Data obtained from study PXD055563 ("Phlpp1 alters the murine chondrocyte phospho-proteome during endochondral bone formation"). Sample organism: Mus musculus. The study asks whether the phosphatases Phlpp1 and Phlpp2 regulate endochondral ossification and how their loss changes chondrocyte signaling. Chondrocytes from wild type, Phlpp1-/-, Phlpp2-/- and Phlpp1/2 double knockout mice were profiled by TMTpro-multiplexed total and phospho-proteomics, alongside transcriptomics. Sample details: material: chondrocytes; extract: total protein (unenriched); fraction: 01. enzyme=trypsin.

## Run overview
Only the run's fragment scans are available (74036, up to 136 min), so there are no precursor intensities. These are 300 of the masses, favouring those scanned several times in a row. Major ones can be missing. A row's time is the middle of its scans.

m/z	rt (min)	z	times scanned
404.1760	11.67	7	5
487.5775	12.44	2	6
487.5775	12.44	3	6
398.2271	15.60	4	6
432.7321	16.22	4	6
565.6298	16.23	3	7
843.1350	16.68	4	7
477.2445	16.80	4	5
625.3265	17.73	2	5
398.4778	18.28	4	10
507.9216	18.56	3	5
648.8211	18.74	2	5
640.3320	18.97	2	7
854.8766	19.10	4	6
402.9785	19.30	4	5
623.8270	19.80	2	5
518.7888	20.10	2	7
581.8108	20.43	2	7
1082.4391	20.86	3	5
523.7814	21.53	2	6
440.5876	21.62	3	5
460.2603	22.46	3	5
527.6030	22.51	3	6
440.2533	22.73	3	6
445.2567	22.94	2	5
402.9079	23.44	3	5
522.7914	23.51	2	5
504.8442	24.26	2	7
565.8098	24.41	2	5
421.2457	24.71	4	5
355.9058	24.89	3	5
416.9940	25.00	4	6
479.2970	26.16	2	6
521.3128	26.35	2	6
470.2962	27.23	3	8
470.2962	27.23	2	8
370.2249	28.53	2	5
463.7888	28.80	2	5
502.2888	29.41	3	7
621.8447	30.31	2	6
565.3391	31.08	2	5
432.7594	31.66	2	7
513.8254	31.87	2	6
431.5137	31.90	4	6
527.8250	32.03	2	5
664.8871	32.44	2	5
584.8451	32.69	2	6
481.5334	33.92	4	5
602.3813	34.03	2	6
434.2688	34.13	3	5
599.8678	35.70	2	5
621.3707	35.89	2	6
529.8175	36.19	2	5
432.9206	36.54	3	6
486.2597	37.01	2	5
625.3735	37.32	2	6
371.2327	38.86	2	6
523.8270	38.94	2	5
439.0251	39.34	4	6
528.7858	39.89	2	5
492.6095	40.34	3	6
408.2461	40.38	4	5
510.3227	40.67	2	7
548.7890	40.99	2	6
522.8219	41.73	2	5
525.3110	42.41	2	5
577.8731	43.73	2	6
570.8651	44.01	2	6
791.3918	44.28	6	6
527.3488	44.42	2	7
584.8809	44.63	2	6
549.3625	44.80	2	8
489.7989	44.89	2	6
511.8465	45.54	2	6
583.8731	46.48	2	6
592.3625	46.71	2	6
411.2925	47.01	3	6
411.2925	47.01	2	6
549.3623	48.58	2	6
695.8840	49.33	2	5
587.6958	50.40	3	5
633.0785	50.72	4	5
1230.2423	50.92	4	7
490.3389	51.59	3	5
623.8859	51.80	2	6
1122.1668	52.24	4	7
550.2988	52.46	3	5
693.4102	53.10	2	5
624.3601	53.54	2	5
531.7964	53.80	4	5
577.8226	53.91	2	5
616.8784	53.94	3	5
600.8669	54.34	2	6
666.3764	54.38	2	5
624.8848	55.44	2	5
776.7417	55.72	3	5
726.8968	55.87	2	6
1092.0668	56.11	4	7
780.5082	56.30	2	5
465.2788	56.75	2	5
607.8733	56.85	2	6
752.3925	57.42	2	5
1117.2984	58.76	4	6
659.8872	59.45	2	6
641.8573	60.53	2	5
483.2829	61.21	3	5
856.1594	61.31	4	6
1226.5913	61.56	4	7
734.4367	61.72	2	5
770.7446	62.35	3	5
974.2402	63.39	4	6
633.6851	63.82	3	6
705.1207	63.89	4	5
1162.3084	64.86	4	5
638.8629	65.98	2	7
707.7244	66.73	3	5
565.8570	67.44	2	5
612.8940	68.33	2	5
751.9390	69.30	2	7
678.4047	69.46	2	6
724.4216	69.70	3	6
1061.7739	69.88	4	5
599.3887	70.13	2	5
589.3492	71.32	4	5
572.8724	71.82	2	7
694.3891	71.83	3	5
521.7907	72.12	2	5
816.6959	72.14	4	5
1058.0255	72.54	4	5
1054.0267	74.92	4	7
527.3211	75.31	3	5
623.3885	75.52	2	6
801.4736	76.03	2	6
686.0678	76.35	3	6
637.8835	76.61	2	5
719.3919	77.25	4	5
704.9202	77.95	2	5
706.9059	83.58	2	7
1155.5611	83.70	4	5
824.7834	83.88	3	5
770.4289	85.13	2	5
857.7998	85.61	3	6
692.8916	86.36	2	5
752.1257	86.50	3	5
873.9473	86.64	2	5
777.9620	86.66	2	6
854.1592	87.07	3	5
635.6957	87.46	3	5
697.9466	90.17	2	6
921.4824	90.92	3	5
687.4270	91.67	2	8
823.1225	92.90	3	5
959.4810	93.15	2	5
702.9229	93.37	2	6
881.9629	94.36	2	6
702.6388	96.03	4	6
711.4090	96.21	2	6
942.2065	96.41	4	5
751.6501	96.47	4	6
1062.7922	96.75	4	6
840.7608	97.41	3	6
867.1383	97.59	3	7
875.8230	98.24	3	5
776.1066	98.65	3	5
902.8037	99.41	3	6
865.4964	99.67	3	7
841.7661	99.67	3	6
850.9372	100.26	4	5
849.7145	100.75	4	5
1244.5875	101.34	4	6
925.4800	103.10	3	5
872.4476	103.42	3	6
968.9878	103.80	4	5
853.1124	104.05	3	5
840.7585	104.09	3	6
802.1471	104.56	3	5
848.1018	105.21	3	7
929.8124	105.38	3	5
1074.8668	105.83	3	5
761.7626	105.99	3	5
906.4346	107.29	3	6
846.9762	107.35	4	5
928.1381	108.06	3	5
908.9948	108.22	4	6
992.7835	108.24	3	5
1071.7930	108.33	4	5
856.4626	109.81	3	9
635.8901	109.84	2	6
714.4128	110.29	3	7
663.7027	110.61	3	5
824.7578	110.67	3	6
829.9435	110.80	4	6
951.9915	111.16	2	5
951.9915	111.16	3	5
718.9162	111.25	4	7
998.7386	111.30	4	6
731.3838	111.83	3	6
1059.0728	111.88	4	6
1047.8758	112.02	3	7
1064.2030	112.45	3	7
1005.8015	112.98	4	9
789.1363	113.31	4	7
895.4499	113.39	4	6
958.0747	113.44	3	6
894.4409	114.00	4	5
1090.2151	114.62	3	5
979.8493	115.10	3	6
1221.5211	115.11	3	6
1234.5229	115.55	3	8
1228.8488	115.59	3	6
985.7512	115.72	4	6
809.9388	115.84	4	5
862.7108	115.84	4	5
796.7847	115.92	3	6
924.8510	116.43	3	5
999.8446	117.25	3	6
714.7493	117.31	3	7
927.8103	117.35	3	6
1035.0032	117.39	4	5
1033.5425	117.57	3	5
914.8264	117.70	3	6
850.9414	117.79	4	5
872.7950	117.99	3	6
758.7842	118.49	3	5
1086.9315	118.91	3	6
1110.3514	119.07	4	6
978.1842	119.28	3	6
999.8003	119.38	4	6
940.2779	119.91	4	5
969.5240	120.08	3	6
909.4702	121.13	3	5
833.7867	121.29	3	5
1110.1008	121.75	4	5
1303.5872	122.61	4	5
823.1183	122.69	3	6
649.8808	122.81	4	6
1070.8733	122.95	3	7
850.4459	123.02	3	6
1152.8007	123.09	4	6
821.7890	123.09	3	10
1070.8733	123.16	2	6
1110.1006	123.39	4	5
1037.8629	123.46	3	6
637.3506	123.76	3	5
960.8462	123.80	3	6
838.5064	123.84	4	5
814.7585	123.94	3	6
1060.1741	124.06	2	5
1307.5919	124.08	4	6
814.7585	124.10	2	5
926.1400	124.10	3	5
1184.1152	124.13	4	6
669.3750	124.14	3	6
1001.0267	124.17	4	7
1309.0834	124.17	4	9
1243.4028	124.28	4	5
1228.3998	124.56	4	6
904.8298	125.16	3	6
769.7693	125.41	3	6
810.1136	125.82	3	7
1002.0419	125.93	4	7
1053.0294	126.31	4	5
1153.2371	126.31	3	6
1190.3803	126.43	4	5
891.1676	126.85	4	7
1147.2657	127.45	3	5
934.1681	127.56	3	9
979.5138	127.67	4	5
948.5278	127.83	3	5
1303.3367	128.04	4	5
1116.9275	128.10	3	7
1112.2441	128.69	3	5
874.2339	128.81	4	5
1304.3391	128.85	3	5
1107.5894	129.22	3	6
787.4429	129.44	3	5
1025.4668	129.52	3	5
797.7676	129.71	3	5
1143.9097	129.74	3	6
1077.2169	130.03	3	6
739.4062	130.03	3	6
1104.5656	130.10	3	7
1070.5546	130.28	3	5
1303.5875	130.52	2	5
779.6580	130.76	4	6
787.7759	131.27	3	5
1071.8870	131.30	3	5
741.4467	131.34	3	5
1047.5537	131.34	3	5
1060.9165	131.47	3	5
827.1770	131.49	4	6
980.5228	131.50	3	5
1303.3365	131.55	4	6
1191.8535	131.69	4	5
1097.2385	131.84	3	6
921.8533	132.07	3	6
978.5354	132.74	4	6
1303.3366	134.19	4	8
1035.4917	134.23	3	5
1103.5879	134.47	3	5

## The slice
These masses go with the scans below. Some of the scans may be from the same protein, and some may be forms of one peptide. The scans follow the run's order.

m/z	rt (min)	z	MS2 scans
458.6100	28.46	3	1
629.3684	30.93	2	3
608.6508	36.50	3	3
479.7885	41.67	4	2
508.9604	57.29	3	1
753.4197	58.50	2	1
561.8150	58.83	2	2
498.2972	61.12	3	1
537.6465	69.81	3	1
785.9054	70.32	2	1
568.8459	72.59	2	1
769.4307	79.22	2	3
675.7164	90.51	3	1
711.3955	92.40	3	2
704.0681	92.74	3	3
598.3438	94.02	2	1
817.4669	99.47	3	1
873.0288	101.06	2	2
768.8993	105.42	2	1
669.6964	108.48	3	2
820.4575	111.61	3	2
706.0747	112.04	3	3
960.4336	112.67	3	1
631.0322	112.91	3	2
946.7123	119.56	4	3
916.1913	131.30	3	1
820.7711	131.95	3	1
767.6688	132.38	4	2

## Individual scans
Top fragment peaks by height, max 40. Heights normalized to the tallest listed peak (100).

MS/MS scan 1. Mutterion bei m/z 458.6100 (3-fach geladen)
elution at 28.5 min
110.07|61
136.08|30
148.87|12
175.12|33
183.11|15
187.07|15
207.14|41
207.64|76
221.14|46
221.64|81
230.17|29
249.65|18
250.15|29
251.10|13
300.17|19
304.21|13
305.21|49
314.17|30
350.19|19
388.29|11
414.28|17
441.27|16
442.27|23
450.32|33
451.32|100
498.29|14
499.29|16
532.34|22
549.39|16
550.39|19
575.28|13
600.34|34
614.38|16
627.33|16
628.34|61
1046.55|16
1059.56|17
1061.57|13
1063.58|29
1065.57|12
Proposed sequence: [TMTpro]-HGTHSVK[TMTpro] (highly likely)
Explained peaks: y1 at 451.32; b1²⁺ at 221.64; H immonium at 110.07; whole tag at 305.21; b3 at 600.34; b2²⁺ at 250.15; b1 at 442.27; y2 at 550.39; a1 at 414.28; b2 at 499.29

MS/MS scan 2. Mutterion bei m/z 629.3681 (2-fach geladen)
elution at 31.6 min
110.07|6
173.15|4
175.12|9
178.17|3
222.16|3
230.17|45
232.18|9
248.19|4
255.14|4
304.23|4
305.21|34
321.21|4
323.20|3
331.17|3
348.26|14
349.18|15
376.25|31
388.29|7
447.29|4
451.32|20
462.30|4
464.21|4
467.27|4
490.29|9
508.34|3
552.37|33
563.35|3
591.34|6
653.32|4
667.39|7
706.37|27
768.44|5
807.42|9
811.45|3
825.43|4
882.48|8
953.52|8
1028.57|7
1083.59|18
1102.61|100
Proposed sequence: [TMTpro]-AASGDTK[TMTpro] (almost certain)
Explained peaks: whole tag at 305.21; y2 at 552.37; b1 at 376.25; b5 at 706.37; y1 at 451.32; a1 at 348.26; b6 at 807.42; y6 at 882.48; y3 at 667.39; b4 at 591.34; b2 at 447.29; a4 at 563.35; y5 at 811.45

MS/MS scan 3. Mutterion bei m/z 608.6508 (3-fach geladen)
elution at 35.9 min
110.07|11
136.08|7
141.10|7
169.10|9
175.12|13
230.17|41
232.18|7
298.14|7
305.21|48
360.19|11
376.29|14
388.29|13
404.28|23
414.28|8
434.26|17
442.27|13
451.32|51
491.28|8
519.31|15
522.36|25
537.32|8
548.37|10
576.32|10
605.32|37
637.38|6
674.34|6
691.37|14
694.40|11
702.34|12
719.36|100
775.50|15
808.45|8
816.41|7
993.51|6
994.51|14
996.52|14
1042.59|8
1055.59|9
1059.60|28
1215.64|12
Proposed sequence: [TMTpro]-DANNPAENGDAK[TMTpro] (almost certain)
Explained peaks: b4 at 719.36; y1 at 451.32; whole tag at 305.21; b3 at 605.32; y2 at 522.36; a4 at 691.37; b4-NH3 at 702.34; y4 at 694.40; y5 at 808.45; b2 at 491.28; b5 at 816.41; internal PAE at 298.14; y3 at 637.38

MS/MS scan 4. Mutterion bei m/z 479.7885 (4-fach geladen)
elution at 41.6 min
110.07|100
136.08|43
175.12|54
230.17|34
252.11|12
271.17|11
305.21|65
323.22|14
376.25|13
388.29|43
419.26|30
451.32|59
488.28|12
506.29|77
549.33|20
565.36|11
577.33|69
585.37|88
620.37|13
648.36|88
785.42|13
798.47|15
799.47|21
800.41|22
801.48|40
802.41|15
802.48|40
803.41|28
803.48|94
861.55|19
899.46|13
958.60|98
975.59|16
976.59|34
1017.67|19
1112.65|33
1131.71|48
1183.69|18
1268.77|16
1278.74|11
Proposed sequence: [TMTpro]-NSAAHNK[TMTpro]PSLIR (almost certain)
Explained peaks: H immonium at 110.07; y5 at 585.37; b4 at 648.36; b2 at 506.29; b3 at 577.33; whole tag at 305.21; y1 at 175.12; y7 at 1131.71; b1 at 419.26; a3 at 549.33; y6 at 1017.67; y8 at 1268.77; a4 at 620.37; b6 at 899.46; b5 at 785.42; b2-H2O at 488.28; internal HN at 252.11

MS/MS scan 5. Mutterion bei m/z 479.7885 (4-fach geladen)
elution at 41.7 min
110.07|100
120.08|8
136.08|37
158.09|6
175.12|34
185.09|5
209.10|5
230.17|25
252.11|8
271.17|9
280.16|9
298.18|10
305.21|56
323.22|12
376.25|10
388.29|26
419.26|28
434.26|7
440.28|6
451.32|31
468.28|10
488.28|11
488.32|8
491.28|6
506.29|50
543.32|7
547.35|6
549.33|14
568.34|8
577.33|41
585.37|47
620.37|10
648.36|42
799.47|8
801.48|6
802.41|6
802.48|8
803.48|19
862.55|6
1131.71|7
Same precursor as scan 4 and at about the same time. Recurring here: scan 4's b1, b2, b3, b4, y1, y5 and y7.
Proposed sequence: [TMTpro]-NSAAHNK[TMTpro]PSLIR (almost certain)
Explained peaks: H immonium at 110.07; whole tag at 305.21; b2 at 506.29; y5 at 585.37; b4 at 648.36; b3 at 577.33; y1 at 175.12; b1 at 419.26; a3 at 549.33; b2-H2O at 488.28; internal PSL at 298.18; a4 at 620.37; internal PSL-H2O at 280.16; y4 at 488.32; y5-NH3 at 568.34; internal HN at 252.11; y7 at 1131.71; y1-NH3 at 158.09; internal NK[TMTpro] at 547.35; internal AH at 209.10; internal PS at 185.09

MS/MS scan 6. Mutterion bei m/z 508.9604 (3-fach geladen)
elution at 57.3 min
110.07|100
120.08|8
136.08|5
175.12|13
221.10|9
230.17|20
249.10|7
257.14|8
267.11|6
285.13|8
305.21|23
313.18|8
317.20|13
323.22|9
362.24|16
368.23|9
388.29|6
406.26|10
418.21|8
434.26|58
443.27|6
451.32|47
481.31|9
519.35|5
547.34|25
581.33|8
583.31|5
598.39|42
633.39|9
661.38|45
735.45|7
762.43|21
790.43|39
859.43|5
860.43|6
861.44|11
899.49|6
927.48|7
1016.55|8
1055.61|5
Proposed sequence: [TMTpro]-ELNEHFK[TMTpro] (almost certain)
Explained peaks: H immonium at 110.07; b1 at 434.26; y1 at 451.32; b3 at 661.38; y2 at 598.39; b4 at 790.43; b2 at 547.34; whole tag at 305.21; a4 at 762.43; a1 at 406.26; y3²⁺ at 368.23; a3 at 633.39; internal HF-CO at 257.14; internal HF at 285.13; F immonium at 120.08; b5 at 927.48; y3 at 735.45; internal EH-H2O at 249.10; internal EH at 267.11; a5 at 899.49; a2 at 519.35

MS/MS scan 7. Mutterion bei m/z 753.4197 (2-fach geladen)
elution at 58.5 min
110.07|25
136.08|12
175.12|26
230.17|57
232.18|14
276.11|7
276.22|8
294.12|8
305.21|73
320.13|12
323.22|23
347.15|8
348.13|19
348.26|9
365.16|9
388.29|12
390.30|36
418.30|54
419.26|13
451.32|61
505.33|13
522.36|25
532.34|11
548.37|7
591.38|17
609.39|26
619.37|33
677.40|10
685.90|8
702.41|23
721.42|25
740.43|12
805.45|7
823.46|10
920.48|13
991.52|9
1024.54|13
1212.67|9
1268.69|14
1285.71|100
Proposed sequence: [TMTpro]-LSNM[Oxidation]MSAK[TMTpro] (highly likely)
Explained peaks: whole tag at 305.21; y1 at 451.32; b1 at 418.30; a1 at 390.30; b3 at 619.37; y3 at 609.39; precursor-CH4SO²⁺ at 721.42; y2 at 522.36; b4-CH4SO at 702.41; a3 at 591.38; b6-CH4SO at 920.48; y7-CH4SO at 1024.54; b2 at 505.33; y4 at 740.43; y5-CH4SO at 823.46; b7-CH4SO at 991.52

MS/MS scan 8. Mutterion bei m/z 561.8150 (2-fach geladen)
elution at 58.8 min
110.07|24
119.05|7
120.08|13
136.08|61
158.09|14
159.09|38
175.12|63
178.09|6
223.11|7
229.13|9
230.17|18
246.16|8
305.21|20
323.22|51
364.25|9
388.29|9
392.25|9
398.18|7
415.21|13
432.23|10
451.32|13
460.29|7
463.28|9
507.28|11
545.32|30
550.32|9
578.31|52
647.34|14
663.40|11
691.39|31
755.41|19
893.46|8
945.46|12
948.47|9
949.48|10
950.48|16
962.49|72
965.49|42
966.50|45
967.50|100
Proposed sequence: [TMTpro]-SGEIWAR (almost certain)
Explained peaks: y1 at 175.12; b3 at 578.31; W immonium at 159.09; b4 at 691.39; y4 at 545.32; whole tag at 305.21; y1-NH3 at 158.09; y3-NH3 at 415.21; a4 at 663.40; y3 at 432.23; a1 at 364.25; a3 at 550.32; b1 at 392.25; y2-NH3 at 229.13; y2 at 246.16

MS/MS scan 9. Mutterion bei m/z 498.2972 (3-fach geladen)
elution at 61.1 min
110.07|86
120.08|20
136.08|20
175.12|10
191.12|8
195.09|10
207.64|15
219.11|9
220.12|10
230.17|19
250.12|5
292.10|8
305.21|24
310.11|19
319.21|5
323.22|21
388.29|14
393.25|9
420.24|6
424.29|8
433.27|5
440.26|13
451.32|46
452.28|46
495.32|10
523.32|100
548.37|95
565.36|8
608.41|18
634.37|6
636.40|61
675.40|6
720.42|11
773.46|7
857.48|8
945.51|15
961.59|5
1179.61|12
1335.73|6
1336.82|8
Proposed sequence: [TMTpro]-FAIHGDPK[TMTpro] (almost certain)
Explained peaks: b2 at 523.32; y2 at 548.37; H immonium at 110.07; b3 at 636.40; y1 at 451.32; b1 at 452.28; whole tag at 305.21; F immonium at 120.08; internal HGD at 310.11; a3 at 608.41; b6 at 945.51; y4 at 720.42; a2 at 495.32; internal HG at 195.09; y5 at 857.48; a1 at 424.29; b4 at 773.46; y5-H2O²⁺ at 420.24

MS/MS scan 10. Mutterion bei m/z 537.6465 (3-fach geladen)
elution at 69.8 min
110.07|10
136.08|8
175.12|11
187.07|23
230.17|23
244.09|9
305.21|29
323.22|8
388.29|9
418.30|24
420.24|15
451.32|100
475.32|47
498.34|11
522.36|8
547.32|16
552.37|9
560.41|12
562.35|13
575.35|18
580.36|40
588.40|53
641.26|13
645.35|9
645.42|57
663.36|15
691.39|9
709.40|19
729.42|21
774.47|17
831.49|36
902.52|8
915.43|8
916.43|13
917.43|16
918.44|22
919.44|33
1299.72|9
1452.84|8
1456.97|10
Proposed sequence: [TMTpro]-LGLGEGAEEK[TMTpro] (almost certain)
Explained peaks: y1 at 451.32; b4 at 645.42; b3 at 588.40; b2 at 475.32; y2 at 580.36; b6 at 831.49; whole tag at 305.21; b1 at 418.30; internal GE at 187.07; y3 at 709.40; b5 at 774.47; y2-H2O at 562.35; a3 at 560.41; internal GEG at 244.09; y3-H2O at 691.39; b7 at 902.52

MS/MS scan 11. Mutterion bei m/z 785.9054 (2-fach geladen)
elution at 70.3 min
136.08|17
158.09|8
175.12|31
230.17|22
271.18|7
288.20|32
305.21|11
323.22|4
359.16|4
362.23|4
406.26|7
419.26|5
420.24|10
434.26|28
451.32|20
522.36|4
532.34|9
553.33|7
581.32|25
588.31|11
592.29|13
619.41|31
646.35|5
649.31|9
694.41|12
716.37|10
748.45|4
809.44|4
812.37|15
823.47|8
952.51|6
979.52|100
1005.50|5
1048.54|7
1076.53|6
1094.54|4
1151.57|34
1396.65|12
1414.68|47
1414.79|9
Proposed sequence: [TMTpro]-DGN[Deamidated]GYISAAELR (almost certain)
Explained peaks: y9 at 979.52; y11 at 1151.57; y2 at 288.20; y1 at 175.12; Y immonium at 136.08; b5 at 812.37; b3 at 592.29; whole tag at 305.21; b1 at 420.24; b4 at 649.31; y1-NH3 at 158.09; y2-NH3 at 271.18; y10-H2O at 1076.53; y6 at 646.35; y10 at 1094.54; internal SAAE at 359.16

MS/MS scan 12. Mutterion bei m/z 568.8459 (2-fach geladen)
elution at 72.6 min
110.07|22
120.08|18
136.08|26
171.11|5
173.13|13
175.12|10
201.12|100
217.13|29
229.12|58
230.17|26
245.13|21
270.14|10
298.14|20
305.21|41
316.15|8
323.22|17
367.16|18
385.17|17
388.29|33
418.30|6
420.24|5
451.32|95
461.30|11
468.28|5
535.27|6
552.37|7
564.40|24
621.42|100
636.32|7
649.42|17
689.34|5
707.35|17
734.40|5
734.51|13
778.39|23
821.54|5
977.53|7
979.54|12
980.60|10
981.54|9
Proposed sequence: DISSIGLK[TMTpro] (almost certain)
Explained peaks: a2 at 201.12; y3 at 621.42; y1 at 451.32; b2 at 229.12; whole tag at 305.21; y2 at 564.40; b3-H2O at 298.14; b4-H2O at 385.17; y4 at 734.51; b3 at 316.15; y5 at 821.54; internal IG at 171.11

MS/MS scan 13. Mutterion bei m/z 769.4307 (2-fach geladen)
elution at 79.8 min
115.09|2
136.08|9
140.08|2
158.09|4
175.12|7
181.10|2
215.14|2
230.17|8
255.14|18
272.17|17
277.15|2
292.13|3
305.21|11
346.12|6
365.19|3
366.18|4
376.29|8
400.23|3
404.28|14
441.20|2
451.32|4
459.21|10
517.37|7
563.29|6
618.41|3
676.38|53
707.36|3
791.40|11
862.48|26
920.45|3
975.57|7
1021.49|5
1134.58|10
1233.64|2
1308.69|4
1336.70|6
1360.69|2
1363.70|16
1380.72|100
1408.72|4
Proposed sequence: not identified

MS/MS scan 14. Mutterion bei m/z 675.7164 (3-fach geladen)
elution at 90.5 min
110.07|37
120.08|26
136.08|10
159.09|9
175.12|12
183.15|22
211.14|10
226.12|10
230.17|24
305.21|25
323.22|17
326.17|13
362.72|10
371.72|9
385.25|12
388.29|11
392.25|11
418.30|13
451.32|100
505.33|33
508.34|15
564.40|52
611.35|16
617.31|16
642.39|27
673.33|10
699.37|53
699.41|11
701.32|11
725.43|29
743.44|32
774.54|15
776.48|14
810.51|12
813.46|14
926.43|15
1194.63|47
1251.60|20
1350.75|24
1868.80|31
Proposed sequence: FTISDHPQPIDPLLK[TMTpro] (highly likely)
Explained peaks: y1 at 451.32; y2 at 564.40; H immonium at 110.07; F immonium at 120.08; whole tag at 305.21; b11 at 1251.60; b8 at 926.43; y4 at 774.54; internal PID at 326.17; b6 at 701.32; a6 at 673.33

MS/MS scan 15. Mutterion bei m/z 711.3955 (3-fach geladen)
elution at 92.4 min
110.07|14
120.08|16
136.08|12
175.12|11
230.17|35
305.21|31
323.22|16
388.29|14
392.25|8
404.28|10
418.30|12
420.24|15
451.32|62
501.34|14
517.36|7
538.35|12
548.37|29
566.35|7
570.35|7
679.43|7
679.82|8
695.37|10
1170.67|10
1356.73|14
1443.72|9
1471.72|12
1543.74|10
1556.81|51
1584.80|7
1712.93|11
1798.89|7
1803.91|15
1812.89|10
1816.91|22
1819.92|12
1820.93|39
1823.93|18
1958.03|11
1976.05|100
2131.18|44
Proposed sequence: [TMTpro]-DAEGEGLSATTLLPK[TMTpro] and a sodium ion in place of a proton (+21.982 Da), position not fixed by the fragments (about even)
Explained peaks: y1 at 451.32; a13 at 1556.81; whole tag at 305.21; y2 at 548.37; b1 at 420.24; b12 at 1471.72; y14 at 1712.93; a12 at 1443.72; a1 at 392.25; b13 at 1584.80

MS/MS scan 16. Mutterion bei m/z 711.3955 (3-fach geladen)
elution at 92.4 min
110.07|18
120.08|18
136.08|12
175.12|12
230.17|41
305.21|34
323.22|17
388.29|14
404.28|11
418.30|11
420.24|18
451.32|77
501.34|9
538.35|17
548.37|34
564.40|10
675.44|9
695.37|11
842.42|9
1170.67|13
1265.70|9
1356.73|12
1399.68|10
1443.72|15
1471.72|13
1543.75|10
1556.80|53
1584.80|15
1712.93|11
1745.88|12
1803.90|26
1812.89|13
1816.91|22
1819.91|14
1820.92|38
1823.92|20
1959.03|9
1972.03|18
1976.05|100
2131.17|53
Proposed sequence: [TMTpro]-DAEGEGLSATTLLPK[TMTpro] with a sodium ion in place of a proton (+21.982 Da); the site is not settled (less likely)
Explained peaks: y1 at 451.32; a13 at 1556.80; y2 at 548.37; whole tag at 305.21; b1 at 420.24; a12 at 1443.72; b13 at 1584.80; b12 at 1471.72; y14 at 1712.93

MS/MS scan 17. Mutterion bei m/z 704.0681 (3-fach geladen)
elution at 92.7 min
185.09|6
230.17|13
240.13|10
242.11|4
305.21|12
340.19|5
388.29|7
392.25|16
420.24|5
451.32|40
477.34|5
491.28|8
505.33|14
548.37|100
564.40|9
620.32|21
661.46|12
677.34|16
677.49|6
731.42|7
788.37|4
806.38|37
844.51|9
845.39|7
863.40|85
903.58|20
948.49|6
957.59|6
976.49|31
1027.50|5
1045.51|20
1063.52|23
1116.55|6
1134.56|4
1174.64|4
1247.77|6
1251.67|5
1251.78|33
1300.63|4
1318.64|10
Proposed sequence: [TMTpro]-DAEGEGLSATTLLPK[TMTpro] (almost certain)
Explained peaks: y2 at 548.37; b6 at 863.40; y1 at 451.32; b5 at 806.38; b7 at 976.49; b8 at 1063.52; b3 at 620.32; b8-H2O at 1045.51; a1 at 392.25; b4 at 677.34; y3 at 661.46; whole tag at 305.21; b11-H2O at 1318.64; b2 at 491.28; b6-H2O at 845.39; b9-H2O at 1116.55; a7 at 948.49; b1 at 420.24; b9 at 1134.56; b5-H2O at 788.37

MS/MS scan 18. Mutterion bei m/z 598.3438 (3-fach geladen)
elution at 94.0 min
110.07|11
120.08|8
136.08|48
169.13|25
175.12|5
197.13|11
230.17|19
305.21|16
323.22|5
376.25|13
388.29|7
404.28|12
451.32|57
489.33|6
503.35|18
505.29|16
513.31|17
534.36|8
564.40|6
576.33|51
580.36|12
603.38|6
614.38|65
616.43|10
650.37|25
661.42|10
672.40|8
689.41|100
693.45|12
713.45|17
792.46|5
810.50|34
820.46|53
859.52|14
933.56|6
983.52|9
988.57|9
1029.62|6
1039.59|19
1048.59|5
Proposed sequence: [TMTpro]-AEALMYPVYK[TMTpro] (almost certain)
Explained peaks: b4 at 689.41; y2 at 614.38; y1 at 451.32; b5 at 820.46; b3 at 576.33; Y immonium at 136.08; y4 at 810.50; internal PV-CO at 169.13; y3 at 713.45; whole tag at 305.21; b2 at 505.29; b1 at 376.25; internal PV at 197.13; a4 at 661.42; b6 at 983.52; a5 at 792.46

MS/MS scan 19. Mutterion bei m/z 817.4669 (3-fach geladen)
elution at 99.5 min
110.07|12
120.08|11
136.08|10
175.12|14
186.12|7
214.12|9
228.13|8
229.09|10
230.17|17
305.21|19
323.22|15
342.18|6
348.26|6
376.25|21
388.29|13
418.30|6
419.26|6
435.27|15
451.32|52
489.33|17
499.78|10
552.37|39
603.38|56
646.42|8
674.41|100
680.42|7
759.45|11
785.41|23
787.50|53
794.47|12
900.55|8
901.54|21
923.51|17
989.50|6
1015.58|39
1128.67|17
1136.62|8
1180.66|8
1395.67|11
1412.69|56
Proposed sequence: [TMTpro]-ALNALNNLSVNVENQTK[TMTpro] (almost certain)
Explained peaks: b4 at 674.41; b3 at 603.38; b5 at 787.50; y1 at 451.32; b7 at 1015.58; y2 at 552.37; b6 at 901.54; b1 at 376.25; whole tag at 305.21; b2 at 489.33; b8 at 1128.67; y5 at 923.51; y4 at 794.47; internal NN at 229.09; internal VN at 214.12; y7 at 1136.62; internal LN at 228.13; a4 at 646.42; internal VN-CO at 186.12; y3 at 680.42; internal LNN at 342.18; a1 at 348.26

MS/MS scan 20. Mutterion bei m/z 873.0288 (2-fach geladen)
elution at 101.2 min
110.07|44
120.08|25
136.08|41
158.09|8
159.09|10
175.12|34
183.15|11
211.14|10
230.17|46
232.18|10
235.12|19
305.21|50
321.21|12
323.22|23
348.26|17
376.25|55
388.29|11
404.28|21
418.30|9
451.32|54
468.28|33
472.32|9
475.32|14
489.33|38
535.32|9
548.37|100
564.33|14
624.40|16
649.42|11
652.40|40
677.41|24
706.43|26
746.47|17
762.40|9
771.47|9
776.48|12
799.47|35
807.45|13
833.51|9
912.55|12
Proposed sequence: [TMTpro]-ALYFISPTPK[TMTpro] (almost certain)
Explained peaks: y2 at 548.37; b1 at 376.25; y1 at 451.32; whole tag at 305.21; Y immonium at 136.08; b3 at 652.40; b2 at 489.33; b4 at 799.47; F immonium at 120.08; y4 at 746.47; a1 at 348.26; a3 at 624.40; b5 at 912.55; y3 at 649.42; a4 at 771.47; y5 at 833.51

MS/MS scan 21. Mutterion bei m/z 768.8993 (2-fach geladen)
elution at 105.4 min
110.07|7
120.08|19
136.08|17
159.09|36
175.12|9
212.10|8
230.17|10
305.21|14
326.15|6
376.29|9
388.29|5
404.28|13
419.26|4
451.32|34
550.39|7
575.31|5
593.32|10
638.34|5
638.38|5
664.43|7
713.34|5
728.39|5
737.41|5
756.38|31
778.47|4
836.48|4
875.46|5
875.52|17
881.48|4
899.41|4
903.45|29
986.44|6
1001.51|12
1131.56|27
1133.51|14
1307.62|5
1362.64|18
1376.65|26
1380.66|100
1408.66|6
Proposed sequence: [TMTpro]-VFSWGFGGYGR (almost certain)
Explained peaks: W immonium at 159.09; F immonium at 120.08; Y immonium at 136.08; whole tag at 305.21; y10 at 1133.51; b1 at 404.28; y1 at 175.12; a1 at 376.29; y9 at 986.44; y7 at 713.34; b3 at 638.38; y8 at 899.41; b5 at 881.48
Another precursor seems to contribute: [TMTpro]-NSSYFVEWIPNNVK[TMTpro], charge 3, m/z 769.09; its peaks: y1 at 451.32; y2 at 550.39; b3 at 593.32; y3 at 664.43; b4 at 756.38; y4 at 778.47; y5 at 875.52; b5 at 903.45; b7 at 1131.56

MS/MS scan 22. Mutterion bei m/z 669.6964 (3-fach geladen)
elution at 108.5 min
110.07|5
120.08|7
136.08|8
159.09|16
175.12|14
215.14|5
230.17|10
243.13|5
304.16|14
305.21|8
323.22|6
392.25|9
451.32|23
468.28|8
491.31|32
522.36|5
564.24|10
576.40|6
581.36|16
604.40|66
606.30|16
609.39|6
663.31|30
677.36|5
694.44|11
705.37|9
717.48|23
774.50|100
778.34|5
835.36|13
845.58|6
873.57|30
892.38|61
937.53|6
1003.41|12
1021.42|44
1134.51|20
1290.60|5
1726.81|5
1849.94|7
Proposed sequence: [TMTpro]-SVIIGVIEGGDVMEER (almost certain)
Explained peaks: b5 at 774.50; b3 at 604.40; y8 at 892.38; y9 at 1021.42; b2 at 491.31; y5 at 663.31; b6 at 873.57; b4 at 717.48; y10 at 1134.51; y2 at 304.16; y1 at 175.12; y7 at 835.36; y9-H2O at 1003.41; y4 at 564.24; b1 at 392.25; whole tag at 305.21; a6 at 845.58; a3 at 576.40; y6 at 778.34; internal IE at 243.13; y12 at 1290.60; internal IE-CO at 215.14

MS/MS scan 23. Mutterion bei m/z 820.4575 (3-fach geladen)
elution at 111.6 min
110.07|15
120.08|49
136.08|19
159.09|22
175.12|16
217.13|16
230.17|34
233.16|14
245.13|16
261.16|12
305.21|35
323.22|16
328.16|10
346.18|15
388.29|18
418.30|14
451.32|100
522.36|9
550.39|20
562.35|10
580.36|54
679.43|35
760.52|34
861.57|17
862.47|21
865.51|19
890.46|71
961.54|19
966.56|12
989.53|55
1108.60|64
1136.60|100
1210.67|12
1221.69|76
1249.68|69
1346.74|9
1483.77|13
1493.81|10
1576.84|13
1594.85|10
Proposed sequence: [TMTpro]-REGNEVFLPFTWVEK[TMTpro] (almost certain)
Explained peaks: b7 at 1136.60; y1 at 451.32; a8 at 1221.69; b5 at 890.46; b8 at 1249.68; a7 at 1108.60; b6 at 989.53; y2 at 580.36; F immonium at 120.08; whole tag at 305.21; y3 at 679.43; W immonium at 159.09; a5 at 862.47; y4 at 865.51; a6 at 961.54; internal PF at 245.13; internal PF-CO at 217.13; internal PFT at 346.18; internal FL-CO at 233.16; b11-H2O at 1576.84; internal FL at 261.16; y7 at 1210.67; y5 at 966.56; b11 at 1594.85; internal PFT-H2O at 328.16; b10 at 1493.81; y2-H2O at 562.35; b9 at 1346.74

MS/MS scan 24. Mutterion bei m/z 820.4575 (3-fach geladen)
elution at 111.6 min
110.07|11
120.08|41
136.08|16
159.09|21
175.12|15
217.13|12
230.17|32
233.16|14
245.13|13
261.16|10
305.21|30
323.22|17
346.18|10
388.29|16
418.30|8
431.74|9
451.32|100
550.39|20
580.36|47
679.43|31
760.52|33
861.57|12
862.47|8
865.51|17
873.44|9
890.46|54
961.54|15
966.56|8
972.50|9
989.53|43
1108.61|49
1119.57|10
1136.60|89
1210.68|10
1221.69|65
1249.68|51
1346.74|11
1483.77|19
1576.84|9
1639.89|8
The same precursor as scan 23 and at about the same time. The peaks in common include scan 23's b8, b9, y1, y2, y3, y4, y5 and y7.
Proposed sequence: [TMTpro]-REGNEVFLPFTWVEK[TMTpro] (almost certain)
Explained peaks: y1 at 451.32; b7 at 1136.60; a8 at 1221.69; b5 at 890.46; b8 at 1249.68; a7 at 1108.61; y2 at 580.36; b6 at 989.53; F immonium at 120.08; y3 at 679.43; whole tag at 305.21; W immonium at 159.09; y4 at 865.51; a6 at 961.54; internal FL-CO at 233.16; internal PF at 245.13; internal PF-CO at 217.13; b9 at 1346.74; b7-NH3 at 1119.57; internal PFT at 346.18; y7 at 1210.68; internal FL at 261.16; b6-NH3 at 972.50; b5-NH3 at 873.44; b11-H2O at 1576.84; y5 at 966.56; a5 at 862.47

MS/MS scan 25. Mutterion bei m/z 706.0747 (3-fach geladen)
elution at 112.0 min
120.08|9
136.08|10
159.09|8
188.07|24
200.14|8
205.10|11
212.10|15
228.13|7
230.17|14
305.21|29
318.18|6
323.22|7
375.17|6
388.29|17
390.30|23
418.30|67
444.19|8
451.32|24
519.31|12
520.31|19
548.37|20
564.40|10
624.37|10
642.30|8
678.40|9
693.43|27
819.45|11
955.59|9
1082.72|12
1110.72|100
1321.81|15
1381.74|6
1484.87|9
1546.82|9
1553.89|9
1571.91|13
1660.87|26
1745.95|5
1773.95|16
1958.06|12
Proposed sequence: [TMTpro]-IPYK[TMTpro]PNYSLNLW (almost certain)
Explained peaks: b4 at 1110.72; b1 at 418.30; whole tag at 305.21; internal PYK[TMTpro] at 693.43; a1 at 390.30; b6 at 1321.81; internal PN at 212.10; b8 at 1571.91; a4 at 1082.72; y1 at 205.10; Y immonium at 136.08; b8-H2O at 1553.89; b7 at 1484.87; internal LN-CO at 200.14; W immonium at 159.09; internal LN at 228.13; internal PNY at 375.17; y2 at 318.18

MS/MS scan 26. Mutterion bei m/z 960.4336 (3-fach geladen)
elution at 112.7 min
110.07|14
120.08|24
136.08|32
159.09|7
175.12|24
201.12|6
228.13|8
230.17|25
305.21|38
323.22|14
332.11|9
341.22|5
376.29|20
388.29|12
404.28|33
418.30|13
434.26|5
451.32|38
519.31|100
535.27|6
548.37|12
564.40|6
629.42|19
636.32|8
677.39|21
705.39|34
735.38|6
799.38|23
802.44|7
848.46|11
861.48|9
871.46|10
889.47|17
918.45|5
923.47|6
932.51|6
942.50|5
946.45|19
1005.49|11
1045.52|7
Proposed sequence: [TMTpro]-DDTYFVYDEYEDGDLSSWISR (highly likely)
Explained peaks: whole tag at 305.21; Y immonium at 136.08; y1 at 175.12; F immonium at 120.08; b4 at 799.38; b5 at 946.45; y7 at 848.46; b3 at 636.32; b6 at 1045.52; W immonium at 159.09; b2 at 535.27; y6 at 735.38; a5 at 918.45

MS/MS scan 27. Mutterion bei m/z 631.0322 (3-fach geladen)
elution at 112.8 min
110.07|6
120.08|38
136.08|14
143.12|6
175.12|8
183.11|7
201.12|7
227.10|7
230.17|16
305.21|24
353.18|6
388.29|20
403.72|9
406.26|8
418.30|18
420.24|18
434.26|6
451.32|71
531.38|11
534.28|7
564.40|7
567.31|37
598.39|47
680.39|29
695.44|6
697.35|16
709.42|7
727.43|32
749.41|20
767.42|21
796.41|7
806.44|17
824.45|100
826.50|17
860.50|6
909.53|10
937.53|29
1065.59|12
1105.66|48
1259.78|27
Proposed sequence: [TMTpro]-DFLSGIQVEFK[TMTpro] (almost certain)
Explained peaks: b5 at 824.45; y1 at 451.32; y2 at 598.39; F immonium at 120.08; b2 at 567.31; y3 at 727.43; b6 at 937.53; b3 at 680.39; whole tag at 305.21; b4 at 767.42; b4-H2O at 749.41; b1 at 420.24; b5-H2O at 806.44; y4 at 826.50; b7 at 1065.59; a6 at 909.53; y3-H2O at 709.42; internal LS at 201.12; internal LS-H2O at 183.11

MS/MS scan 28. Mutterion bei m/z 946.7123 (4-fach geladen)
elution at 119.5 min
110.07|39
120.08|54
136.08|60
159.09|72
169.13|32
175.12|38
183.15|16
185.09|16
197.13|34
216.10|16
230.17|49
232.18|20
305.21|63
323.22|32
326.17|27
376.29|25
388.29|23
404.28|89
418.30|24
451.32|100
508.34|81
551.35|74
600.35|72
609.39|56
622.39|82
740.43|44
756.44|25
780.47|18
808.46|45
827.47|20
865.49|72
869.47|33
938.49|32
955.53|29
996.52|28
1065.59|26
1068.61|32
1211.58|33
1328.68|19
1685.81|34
Proposed sequence: [TMTpro]-VFAWGMGTNYQLGTGQDEDAWSPVEMTGK[TMTpro] (highly likely)
Explained peaks: y1 at 451.32; b1 at 404.28; b3 at 622.39; y2 at 508.34; b2 at 551.35; b5 at 865.49; W immonium at 159.09; whole tag at 305.21; Y immonium at 136.08; y3 at 609.39; F immonium at 120.08; b4 at 808.46; y4 at 740.43; internal PV at 197.13; y5 at 869.47; internal PV-CO at 169.13; b6 at 996.52; internal PVE at 326.17; y7 at 1065.59; a1 at 376.29; a4 at 780.47; internal SP at 185.09; internal TN at 216.10

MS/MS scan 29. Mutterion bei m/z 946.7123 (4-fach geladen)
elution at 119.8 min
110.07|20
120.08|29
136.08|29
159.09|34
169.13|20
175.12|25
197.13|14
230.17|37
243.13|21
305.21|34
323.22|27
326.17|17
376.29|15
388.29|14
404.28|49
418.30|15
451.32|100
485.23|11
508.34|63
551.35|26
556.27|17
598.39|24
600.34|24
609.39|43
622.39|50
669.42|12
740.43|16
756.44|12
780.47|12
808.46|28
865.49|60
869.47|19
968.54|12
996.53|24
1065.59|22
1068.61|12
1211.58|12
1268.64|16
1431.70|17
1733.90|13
Same precursor as scan 28 and at about the same time. Recurring here: that scan's b5, b6, y1, y2, y3, y4, y5 and y7.
Proposed sequence: [TMTpro]-VFAWGMGTNYQLGTGQDEDAWSPVEMTGK[TMTpro] (almost certain)
Explained peaks: y1 at 451.32; y2 at 508.34; b5 at 865.49; b3 at 622.39; b1 at 404.28; y3 at 609.39; whole tag at 305.21; W immonium at 159.09; Y immonium at 136.08; F immonium at 120.08; b4 at 808.46; b2 at 551.35; b6 at 996.53; y7 at 1065.59; internal PV-CO at 169.13; y5 at 869.47; internal PVE at 326.17; b10 at 1431.70; b9 at 1268.64; y4 at 740.43; a1 at 376.29; internal PV at 197.13; a4 at 780.47; y6 at 968.54

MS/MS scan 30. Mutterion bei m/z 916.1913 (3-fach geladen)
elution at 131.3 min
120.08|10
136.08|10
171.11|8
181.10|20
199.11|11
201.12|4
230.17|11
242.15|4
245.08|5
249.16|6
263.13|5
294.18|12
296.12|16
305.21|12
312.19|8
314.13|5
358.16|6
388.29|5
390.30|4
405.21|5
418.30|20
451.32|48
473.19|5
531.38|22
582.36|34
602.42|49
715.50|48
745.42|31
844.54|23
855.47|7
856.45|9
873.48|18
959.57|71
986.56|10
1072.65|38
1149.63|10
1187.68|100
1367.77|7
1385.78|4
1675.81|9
Proposed sequence: [TMTpro]-LLAIEDIDPTLVYIQYMK[TMTpro] (almost certain)
Explained peaks: b8 at 1187.68; b6 at 959.57; b3 at 602.42; b4 at 715.50; y1 at 451.32; b7 at 1072.65; y2 at 582.36; y3 at 745.42; b5 at 844.54; b2 at 531.38; b1 at 418.30; internal PT-H2O at 181.10; y4 at 873.48; internal DPT-H2O at 296.12; whole tag at 305.21; internal PTL-H2O at 294.18; internal PT at 199.11; Y immonium at 136.08; y5 at 986.56; y6 at 1149.63; y4-NH3 at 856.45; internal PT-CO at 171.11; internal PTL at 312.19; b10-H2O at 1367.77; y4-H2O at 855.47; internal IED at 358.16; internal YIQ at 405.21; internal ED at 245.08; internal DPT at 314.13; internal EDID at 473.19; a1 at 390.30; b10 at 1385.78; internal IQ at 242.15

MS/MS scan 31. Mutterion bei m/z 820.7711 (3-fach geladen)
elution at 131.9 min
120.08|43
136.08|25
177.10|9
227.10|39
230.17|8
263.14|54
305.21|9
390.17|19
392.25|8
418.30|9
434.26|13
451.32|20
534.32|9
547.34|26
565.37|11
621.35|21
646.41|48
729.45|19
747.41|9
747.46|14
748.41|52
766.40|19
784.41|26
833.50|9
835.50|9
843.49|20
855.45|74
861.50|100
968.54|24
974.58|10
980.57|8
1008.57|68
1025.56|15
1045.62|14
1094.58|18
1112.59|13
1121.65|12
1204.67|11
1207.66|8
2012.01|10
Proposed sequence: [TMTpro]-SAASYALGSISVGNLPEYLPF (highly likely)
Explained peaks: b6 at 855.45; y2 at 263.14; F immonium at 120.08; b5 at 784.41; Y immonium at 136.08; b7 at 968.54; b4 at 621.35; b5-H2O at 766.40; internal PEY at 390.17; b9-H2O at 1094.58; b8 at 1025.56; b9 at 1112.59; b3 at 534.32; whole tag at 305.21; b10-H2O at 1207.66; b1 at 392.25

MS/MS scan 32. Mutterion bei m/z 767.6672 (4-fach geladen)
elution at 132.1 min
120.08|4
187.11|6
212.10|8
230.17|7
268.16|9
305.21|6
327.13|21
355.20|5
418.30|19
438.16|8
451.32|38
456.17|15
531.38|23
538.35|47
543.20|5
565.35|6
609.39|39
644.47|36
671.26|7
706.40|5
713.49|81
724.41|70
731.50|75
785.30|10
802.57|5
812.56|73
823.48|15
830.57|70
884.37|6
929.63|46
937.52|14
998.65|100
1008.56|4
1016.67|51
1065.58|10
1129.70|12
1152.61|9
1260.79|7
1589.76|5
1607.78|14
Proposed sequence: [TMTpro]-ILLSVVSMLAEPNDESGANVDASK[TMTpro] (almost certain)
Explained peaks: b7-H2O at 998.65; b4-H2O at 713.49; b4 at 731.50; b5-H2O at 812.56; b5 at 830.57; y4 at 724.41; b7 at 1016.67; y2 at 538.35; b6 at 929.63; y3 at 609.39; y1 at 451.32; b3 at 644.47; b2 at 531.38; internal PND at 327.13; b1 at 418.30; internal EPND at 456.17; y5 at 823.48; y6 at 937.52; y13 at 1607.78; b8-H2O at 1129.70; y8 at 1065.58; y9 at 1152.61; internal PN at 212.10; b9 at 1260.79; whole tag at 305.21; internal SV at 187.11; internal PNDES at 543.20; y13-H2O at 1589.76; a5 at 802.57; y4-H2O at 706.40; y7 at 1008.56

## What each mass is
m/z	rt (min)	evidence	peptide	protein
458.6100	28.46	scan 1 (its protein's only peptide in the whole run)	[TMTpro]-HGTHSVK[TMTpro]	Tinagl1 (rests on one peptide)
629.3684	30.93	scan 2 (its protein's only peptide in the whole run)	[TMTpro]-AASGDTK[TMTpro]	Spry4 (rests on one peptide)
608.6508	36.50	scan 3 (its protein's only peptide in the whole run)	[TMTpro]-DANNPAENGDAK[TMTpro]	Hmgn2 (rests on one peptide)
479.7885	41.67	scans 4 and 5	[TMTpro]-NSAAHNK[TMTpro]PSLIR	Cand1
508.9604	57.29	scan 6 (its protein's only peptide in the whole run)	[TMTpro]-ELNEHFK[TMTpro]	Slc26a2 (rests on one peptide)
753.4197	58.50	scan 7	[TMTpro]-LSNM[Oxidation]MSAK[TMTpro]	Sgpl1
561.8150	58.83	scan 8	[TMTpro]-SGEIWAR	Cstf3
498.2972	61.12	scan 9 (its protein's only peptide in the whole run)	[TMTpro]-FAIHGDPK[TMTpro]	Tppp3 (rests on one peptide)
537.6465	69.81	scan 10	[TMTpro]-LGLGEGAEEK[TMTpro]	Rcc1
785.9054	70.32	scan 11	[TMTpro]-DGN[Deamidated]GYISAAELR	Calm1
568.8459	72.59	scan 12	DISSIGLK[TMTpro]	Cand1
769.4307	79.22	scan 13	unassigned	-
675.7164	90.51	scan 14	FTISDHPQPIDPLLK[TMTpro]	Cand1
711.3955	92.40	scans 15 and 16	[TMTpro]-DAEGEGLSATTLLPK[TMTpro] and a sodium ion in place of a proton (+21.982 Da), position not fixed by the fragments (only a guess)	Rabac1, if the peptide is right
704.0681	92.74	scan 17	[TMTpro]-DAEGEGLSATTLLPK[TMTpro]	Rabac1
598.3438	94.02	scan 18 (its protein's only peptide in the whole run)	[TMTpro]-AEALMYPVYK[TMTpro]	Mmp3 (rests on one peptide)
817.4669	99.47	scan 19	[TMTpro]-ALNALNNLSVNVENQTK[TMTpro]	Armc10
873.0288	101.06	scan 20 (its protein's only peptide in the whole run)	[TMTpro]-ALYFISPTPK[TMTpro]	Stxbp3 (rests on one peptide)
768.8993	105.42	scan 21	[TMTpro]-VFSWGFGGYGR	Rcc2
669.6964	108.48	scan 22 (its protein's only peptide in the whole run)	[TMTpro]-SVIIGVIEGGDVMEER	Qtrt2 (rests on one peptide)
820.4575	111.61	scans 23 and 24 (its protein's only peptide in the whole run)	[TMTpro]-REGNEVFLPFTWVEK[TMTpro]	Glce (rests on one peptide)
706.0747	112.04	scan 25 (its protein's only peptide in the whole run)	[TMTpro]-IPYK[TMTpro]PNYSLNLW	Osbp (rests on one peptide)
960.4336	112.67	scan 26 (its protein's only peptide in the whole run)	[TMTpro]-DDTYFVYDEYEDGDLSSWISR	Tmx3 (rests on one peptide)
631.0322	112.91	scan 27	[TMTpro]-DFLSGIQVEFK[TMTpro]	Vps13c
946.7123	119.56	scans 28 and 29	[TMTpro]-VFAWGMGTNYQLGTGQDEDAWSPVEMTGK[TMTpro]	Rcc1
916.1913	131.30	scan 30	[TMTpro]-LLAIEDIDPTLVYIQYMK[TMTpro]	Cstf3
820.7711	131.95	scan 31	[TMTpro]-SAASYALGSISVGNLPEYLPF	Cand1
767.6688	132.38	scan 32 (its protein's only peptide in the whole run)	[TMTpro]-ILLSVVSMLAEPNDESGANVDASK[TMTpro]	Ube2g2 (rests on one peptide)

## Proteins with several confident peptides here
- Scans 4, 5, 12, 14 and 31: 4 peptides of Cullin-associated NEDD8-dissociated protein 1 (Cand1, Q6ZQ38). These scans cover residues 104-111, 874-894, 991-1005 and 1031-1042 of its 1230 residues.
- Scans 8 and 30: 2 peptides of Cleavage stimulation factor subunit 3 (Cstf3, Q99LI7). These scans cover residues 366-383 and 481-487 of its 717 residues.
- Scans 10, 28 and 29: 2 peptides of Regulator of chromosome condensation (Rcc1, Q8VE37). These scans cover residues 326-335 and 366-394 of its 421 residues.